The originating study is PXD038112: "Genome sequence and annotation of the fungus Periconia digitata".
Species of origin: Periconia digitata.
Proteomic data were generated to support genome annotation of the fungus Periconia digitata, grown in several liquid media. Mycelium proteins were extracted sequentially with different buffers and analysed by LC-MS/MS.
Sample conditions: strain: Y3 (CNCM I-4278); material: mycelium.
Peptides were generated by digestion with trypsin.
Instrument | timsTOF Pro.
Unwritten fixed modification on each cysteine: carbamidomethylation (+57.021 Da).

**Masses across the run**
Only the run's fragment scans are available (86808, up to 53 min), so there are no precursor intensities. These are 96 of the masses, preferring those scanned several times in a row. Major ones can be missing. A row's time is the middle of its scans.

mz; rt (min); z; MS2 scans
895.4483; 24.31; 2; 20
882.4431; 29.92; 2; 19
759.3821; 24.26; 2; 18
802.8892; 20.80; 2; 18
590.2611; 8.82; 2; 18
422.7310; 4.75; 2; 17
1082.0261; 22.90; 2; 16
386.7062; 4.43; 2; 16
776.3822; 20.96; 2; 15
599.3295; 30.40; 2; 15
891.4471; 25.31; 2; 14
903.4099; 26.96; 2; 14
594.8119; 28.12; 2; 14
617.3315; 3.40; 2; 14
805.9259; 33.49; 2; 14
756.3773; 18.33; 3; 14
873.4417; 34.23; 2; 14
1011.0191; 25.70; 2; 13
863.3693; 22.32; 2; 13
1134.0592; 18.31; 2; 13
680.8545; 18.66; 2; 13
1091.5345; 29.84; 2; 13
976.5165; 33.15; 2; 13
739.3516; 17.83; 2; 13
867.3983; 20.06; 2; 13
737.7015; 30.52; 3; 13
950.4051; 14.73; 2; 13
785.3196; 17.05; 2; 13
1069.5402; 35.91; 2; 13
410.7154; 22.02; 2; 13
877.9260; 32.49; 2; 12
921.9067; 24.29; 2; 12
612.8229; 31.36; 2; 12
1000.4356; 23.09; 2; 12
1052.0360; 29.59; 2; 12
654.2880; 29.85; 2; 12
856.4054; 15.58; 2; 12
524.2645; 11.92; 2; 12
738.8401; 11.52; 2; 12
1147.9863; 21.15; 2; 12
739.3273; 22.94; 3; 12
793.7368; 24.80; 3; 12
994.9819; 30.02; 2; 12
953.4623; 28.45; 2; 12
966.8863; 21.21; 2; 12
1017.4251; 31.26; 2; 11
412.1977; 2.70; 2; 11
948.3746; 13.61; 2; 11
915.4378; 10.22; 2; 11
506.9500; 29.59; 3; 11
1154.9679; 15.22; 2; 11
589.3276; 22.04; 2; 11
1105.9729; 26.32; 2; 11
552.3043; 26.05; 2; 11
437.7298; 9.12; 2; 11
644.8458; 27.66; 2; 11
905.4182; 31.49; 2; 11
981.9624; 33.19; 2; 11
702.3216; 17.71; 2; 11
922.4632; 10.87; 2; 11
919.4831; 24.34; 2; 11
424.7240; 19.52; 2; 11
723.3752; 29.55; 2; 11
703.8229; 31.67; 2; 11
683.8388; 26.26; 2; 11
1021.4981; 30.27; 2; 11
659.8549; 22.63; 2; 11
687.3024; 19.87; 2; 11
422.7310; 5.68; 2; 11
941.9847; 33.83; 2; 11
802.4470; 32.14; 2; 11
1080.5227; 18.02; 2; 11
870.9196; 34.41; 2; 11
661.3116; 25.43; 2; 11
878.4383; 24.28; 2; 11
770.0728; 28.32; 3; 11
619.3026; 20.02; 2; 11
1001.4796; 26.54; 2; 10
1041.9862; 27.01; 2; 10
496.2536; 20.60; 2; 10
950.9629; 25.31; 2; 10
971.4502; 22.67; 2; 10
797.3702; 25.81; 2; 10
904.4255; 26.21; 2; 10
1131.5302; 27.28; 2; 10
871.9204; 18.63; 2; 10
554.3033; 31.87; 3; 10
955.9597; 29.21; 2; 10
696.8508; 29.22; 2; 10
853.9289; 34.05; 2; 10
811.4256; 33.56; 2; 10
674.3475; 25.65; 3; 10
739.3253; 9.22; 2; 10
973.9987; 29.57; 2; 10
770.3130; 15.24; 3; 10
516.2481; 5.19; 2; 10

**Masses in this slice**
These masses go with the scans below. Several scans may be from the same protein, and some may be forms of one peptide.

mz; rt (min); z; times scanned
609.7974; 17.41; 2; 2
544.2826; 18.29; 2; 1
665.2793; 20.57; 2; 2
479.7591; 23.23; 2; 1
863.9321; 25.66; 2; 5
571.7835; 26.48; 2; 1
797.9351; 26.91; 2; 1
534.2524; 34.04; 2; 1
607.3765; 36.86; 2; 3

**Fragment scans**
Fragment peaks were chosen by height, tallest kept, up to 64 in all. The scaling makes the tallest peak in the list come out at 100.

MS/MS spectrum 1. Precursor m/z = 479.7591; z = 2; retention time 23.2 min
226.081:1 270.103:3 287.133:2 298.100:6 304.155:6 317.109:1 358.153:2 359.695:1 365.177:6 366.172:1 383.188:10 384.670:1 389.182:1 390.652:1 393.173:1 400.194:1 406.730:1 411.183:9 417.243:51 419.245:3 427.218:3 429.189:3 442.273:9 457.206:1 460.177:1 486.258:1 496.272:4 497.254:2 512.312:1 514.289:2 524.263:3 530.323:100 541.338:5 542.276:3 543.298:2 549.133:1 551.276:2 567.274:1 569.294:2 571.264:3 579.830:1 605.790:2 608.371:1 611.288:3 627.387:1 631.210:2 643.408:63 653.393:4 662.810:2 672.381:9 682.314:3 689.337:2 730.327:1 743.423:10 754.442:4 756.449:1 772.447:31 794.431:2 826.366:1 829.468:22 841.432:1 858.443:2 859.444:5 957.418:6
Top hit: EGELLLER - 99%
Peak labels: 287.133 [y_2-17]; 298.100 [b_3-18]; 304.155 [y_2]; 411.183 [b_4-18]; 417.243 [y_3]; 429.189 [b_4]; 512.312 [y_4-18]; 524.263 [b_5-18]; 530.323 [y_4]; 542.276 [b_5]; 643.408 [y_5]; 754.442 [y_6-18]; 772.447 [y_6]; 829.468 [y_7]

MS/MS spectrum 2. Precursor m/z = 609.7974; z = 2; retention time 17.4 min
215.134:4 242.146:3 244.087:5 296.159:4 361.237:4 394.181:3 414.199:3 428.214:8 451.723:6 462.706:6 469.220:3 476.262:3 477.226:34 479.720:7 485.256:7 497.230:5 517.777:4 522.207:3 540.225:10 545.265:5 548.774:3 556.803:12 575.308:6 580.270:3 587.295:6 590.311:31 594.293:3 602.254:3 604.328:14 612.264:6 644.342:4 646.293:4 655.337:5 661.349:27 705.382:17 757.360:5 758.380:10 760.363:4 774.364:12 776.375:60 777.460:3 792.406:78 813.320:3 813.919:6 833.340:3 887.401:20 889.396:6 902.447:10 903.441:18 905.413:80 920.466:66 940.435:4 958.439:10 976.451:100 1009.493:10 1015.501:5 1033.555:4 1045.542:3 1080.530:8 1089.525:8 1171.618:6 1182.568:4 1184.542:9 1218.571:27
Top hit: ELAEDALNSEK - 99%
Peak labels: 215.134 [a_2]; 296.159 [b_3-18]; 477.226 [y_4]; 479.720 [y_9-18^2]; 540.225 [b_5-18]; 545.265 [y_10^2]; 590.311 [y_5]; 661.349 [y_6]; 776.375 [y_7]; 887.401 [y_8-18]; 905.413 [y_8]; 958.439 [y_9-18]; 976.451 [y_9]; 1089.525 [y_10]; 1218.571 [parent]

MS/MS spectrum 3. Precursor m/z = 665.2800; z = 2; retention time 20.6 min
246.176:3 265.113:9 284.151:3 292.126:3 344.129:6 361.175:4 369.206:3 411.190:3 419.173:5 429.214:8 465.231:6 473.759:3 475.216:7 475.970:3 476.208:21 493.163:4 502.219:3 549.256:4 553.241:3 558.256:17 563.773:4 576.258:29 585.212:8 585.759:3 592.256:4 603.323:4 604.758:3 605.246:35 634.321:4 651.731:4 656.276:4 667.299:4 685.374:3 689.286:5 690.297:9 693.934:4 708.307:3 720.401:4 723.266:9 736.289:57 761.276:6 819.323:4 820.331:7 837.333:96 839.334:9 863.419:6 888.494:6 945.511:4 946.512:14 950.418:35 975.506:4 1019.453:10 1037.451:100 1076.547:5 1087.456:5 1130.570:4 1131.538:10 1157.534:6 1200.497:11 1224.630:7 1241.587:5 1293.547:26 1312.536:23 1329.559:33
Top hit: EYSLTMEDGER - 99%
Peak labels: 265.113 [a_2]; 361.175 [y_3]; 419.173 [y_7^2]; 465.231 [internal YSLT]; 475.216 [b_4-18]; 476.208 [y_4]; 576.258 [b_5-18]; 592.256 [y_10-17^2]; 605.246 [y_5]; 656.276 [parent-18^2]; 736.289 [y_6]; 819.323 [y_7-18]; 837.333 [y_7]; 950.418 [y_8]; 1019.453 [y_9-18]; 1037.451 [y_9]; 1200.497 [y_10]; 1329.559 [parent]

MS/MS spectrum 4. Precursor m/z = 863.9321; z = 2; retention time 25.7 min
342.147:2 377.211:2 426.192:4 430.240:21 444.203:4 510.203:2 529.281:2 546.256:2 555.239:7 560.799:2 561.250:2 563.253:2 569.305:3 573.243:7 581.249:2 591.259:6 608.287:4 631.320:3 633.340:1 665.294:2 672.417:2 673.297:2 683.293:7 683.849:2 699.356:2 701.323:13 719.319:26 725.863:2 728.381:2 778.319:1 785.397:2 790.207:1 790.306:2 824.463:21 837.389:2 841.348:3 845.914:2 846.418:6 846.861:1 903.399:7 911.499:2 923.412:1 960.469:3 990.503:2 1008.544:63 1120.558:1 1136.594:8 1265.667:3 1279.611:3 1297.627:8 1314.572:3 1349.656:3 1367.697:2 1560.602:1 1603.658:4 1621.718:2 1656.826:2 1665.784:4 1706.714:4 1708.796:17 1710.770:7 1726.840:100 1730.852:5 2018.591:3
Top hit: ASTTTEQPSPPTVPWK - 90%
Peak labels: 430.240 [y_3]; 444.203 [b_5-18]; 573.243 [b_6-18]; 591.259 [b_6]; 633.340 [y_11^2]; 683.849 [y_12^2]; 701.323 [b_7-18]; 719.319 [b_7]; 725.863 [y_13-17^2]; 824.463 [y_7]; 903.399 [b_9]; 911.499 [y_8]; 1008.544 [y_9]; 1136.594 [y_10]; 1265.667 [y_11]; 1279.611 [b_13-18]; 1297.627 [b_13]; 1349.656 [y_12-17]

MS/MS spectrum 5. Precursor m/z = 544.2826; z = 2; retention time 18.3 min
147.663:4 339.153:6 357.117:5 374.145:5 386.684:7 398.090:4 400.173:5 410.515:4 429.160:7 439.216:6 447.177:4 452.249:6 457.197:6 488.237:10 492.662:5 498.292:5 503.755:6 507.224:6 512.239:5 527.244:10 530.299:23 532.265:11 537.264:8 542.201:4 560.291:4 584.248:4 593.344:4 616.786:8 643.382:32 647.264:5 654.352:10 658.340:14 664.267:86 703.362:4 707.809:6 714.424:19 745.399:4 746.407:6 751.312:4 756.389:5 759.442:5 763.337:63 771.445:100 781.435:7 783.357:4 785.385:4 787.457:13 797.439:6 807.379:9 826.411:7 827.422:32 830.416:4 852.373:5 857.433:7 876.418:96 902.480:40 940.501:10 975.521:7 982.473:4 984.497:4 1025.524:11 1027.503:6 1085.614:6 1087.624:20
Top hit: ANMGAINAGLR - 99%
Peak labels: 357.117 [b_4-17]; 374.145 [b_4]; 530.299 [y_5]; 643.382 [y_6]; 714.424 [y_7]; 771.445 [y_8]; 902.480 [y_9]

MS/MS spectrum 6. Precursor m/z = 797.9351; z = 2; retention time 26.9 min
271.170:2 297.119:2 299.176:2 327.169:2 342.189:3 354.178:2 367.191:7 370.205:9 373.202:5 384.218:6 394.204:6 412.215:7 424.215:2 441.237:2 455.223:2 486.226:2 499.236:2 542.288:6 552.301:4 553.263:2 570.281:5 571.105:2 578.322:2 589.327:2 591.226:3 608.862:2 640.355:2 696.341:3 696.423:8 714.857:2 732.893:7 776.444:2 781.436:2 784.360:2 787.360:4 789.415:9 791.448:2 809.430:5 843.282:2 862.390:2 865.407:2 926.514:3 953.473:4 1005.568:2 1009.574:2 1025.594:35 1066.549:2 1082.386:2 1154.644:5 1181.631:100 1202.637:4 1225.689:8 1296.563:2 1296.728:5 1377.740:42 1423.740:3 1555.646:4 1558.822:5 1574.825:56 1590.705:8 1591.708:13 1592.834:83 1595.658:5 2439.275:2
Top hit: ANLAAEPQSAPLTLAK - 90%
Peak labels: 299.176 [b_3]; 370.205 [b_4]; 424.215 [b_5-17]; 441.237 [b_5]; 553.263 [b_6-17]; 570.281 [b_6]; 640.355 [y_13-17^2]; 696.423 [y_7-17]; 789.415 [parent-17^2]; 865.407 [b_9-17]; 953.473 [b_10]; 1025.594 [y_10]; 1154.644 [y_11]; 1225.689 [y_12]; 1296.728 [y_13]; 1377.740 [b_14]

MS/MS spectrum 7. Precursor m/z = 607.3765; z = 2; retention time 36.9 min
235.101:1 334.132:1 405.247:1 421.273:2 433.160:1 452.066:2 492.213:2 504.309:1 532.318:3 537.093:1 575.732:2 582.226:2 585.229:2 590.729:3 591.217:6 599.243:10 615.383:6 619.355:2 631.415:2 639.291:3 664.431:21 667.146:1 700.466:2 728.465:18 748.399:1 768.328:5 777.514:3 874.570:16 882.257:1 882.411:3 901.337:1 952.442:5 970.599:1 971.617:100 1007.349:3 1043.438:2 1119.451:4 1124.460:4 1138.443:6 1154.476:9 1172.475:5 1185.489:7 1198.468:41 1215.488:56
Top hit: ELPPIPPLIPK - 75%
Peak labels: 405.247 [internal PPIP]; 421.273 [internal LPPI]; 615.383 [internal PPIPPL]; 631.415 [internal PIPPLI]; 664.431 [y_6]; 777.514 [y_7]; 874.570 [y_8]; 971.617 [y_9]

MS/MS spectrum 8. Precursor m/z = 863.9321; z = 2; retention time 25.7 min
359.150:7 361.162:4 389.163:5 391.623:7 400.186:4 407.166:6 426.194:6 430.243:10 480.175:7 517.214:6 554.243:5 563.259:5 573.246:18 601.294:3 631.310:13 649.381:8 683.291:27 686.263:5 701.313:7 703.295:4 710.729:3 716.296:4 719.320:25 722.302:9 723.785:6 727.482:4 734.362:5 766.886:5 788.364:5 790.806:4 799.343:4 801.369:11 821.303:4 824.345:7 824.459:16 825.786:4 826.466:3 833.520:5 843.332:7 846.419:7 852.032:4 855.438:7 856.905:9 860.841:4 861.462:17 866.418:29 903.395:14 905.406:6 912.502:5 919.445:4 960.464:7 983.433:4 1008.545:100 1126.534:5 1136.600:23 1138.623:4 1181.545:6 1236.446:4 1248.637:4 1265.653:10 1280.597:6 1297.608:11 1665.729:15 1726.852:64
Same precursor as scan 4 and at about the same time. The peaks in common include that scan's b_7, b_9, b_13, y_3, y_7, y_9, y_10 and y_11.
Top hit: ASTTTEQPSPPTVPWK - 90%
Peak labels: 361.162 [b_4]; 430.243 [y_3]; 573.246 [b_6-18]; 701.313 [b_7-18]; 719.320 [b_7]; 734.362 [y_13^2]; 799.343 [b_8-17]; 824.459 [y_7]; 903.395 [b_9]; 983.433 [b_10-17]; 1008.545 [y_9]; 1136.600 [y_10]; 1181.545 [b_12-17]; 1248.637 [y_11-17]; 1265.653 [y_11]; 1280.597 [b_13-17]; 1297.608 [b_13]; 1726.852 [parent]

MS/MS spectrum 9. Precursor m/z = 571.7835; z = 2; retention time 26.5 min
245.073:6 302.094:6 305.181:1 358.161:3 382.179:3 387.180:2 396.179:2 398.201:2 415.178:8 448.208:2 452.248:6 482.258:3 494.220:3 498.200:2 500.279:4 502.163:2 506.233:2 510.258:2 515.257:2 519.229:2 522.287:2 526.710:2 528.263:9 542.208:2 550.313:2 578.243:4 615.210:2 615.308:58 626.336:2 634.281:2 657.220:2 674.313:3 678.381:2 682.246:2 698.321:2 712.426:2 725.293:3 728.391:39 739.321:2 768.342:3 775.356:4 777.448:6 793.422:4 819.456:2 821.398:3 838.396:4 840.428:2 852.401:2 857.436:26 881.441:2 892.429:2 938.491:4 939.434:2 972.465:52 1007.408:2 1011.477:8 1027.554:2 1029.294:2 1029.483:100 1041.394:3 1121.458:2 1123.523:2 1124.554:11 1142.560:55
Top hit: LGDEIYFASK - 99%
Peak labels: 302.094 [internal GDE]; 305.181 [y_3]; 358.161 [internal DEI]; 415.178 [b_4]; 452.248 [y_4]; 506.233 [y_9-18^2]; 510.258 [b_5-18]; 528.263 [b_5]; 615.308 [y_5]; 728.391 [y_6]; 838.396 [b_7]; 857.436 [y_7]; 972.465 [y_8]; 1011.477 [y_9-18]; 1029.483 [y_9]; 1142.560 [parent]

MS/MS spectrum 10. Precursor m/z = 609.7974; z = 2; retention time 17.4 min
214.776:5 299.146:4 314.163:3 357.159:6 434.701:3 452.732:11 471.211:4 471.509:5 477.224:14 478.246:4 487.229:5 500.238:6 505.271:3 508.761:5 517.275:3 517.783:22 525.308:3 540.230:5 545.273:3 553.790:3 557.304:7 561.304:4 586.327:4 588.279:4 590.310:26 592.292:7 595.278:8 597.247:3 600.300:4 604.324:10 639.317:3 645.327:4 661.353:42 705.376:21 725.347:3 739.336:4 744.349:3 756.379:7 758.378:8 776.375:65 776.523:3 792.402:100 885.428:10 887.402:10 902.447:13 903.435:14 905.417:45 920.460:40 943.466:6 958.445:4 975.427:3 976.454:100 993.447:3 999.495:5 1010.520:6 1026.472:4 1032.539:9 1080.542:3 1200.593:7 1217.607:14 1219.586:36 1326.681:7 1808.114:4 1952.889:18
Same precursor as scan 2 and at about the same time. Shared peaks include that scan's y_4, y_5, y_6, y_7, y_8, y_9 and y_10^2.
Top hit: ELAEDALNSEK - 99%
Peak labels: 477.224 [y_4]; 540.230 [b_5-18]; 545.273 [y_10^2]; 590.310 [y_5]; 661.353 [y_6]; 776.375 [y_7]; 887.402 [y_8-18]; 905.417 [y_8]; 958.445 [y_9-18]; 976.454 [y_9]

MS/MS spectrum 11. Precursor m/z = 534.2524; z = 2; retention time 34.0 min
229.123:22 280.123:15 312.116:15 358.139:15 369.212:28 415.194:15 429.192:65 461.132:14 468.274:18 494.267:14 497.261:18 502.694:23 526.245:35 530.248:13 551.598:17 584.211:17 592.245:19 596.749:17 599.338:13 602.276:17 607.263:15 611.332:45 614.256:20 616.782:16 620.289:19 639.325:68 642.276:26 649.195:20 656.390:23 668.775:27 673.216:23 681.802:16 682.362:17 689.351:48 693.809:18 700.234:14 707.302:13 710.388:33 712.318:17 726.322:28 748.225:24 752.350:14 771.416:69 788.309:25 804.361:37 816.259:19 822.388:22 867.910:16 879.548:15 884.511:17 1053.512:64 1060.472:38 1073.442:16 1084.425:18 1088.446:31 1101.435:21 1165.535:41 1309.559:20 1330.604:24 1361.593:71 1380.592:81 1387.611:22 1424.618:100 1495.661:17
Top hit: not identified

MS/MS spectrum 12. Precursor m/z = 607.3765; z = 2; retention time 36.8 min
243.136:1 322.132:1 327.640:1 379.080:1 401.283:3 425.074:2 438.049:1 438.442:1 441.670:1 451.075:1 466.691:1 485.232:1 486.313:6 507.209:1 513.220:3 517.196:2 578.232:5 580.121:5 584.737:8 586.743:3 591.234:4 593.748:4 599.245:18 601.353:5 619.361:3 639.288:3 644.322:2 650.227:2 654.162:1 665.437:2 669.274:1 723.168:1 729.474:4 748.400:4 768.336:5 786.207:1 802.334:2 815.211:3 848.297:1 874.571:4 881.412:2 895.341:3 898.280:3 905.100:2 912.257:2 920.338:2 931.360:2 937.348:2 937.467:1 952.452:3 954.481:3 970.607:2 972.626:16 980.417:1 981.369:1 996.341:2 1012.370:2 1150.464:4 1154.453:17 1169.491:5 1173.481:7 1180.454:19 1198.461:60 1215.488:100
Top hit: unassigned

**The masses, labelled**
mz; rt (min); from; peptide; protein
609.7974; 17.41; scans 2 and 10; ELAEDALNSEK; GID complex catalytic subunit 2 (A0A9W4XPQ3)
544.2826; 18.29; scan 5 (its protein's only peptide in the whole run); ANMGAINAGLR; Uncharacterized protein (A0A9W4URG4) (rests on one peptide)
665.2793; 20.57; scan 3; EYSLTMEDGER; DUF1783-domain-containing protein (A0A9W4UME2)
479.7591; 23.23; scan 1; EGELLLER; DUF1783-domain-containing protein (A0A9W4UME2)
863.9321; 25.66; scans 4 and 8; ASTTTEQPSPPTVPWK; DUF1783-domain-containing protein (A0A9W4UME2)
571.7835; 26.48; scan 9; LGDEIYFASK; DUF1783-domain-containing protein (A0A9W4UME2)
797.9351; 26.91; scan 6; ANLAAEPQSAPLTLAK; GID complex catalytic subunit 2 (A0A9W4XPQ3)
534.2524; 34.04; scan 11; unassigned; -
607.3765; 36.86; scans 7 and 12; ELPPIPPLIPK (uncertain); DUF1783-domain-containing protein (A0A9W4UME2), if the peptide is right

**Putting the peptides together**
- Scans 1, 3, 4, 8 and 9: 4 peptides of DUF1783-domain-containing protein (PDIGIT_LOCUS11771, A0A9W4UME2). These scans cover residues 31-46, 65-72, 135-144 and 191-201 of its 222 residues. Scan 7 may belong here too.
- Scans 2, 6 and 10: 2 peptides of GID complex catalytic subunit 2 (PDIGIT_LOCUS12917, A0A9W4XPQ3). These scans cover residues 50-65 and 168-178 of its 438 residues.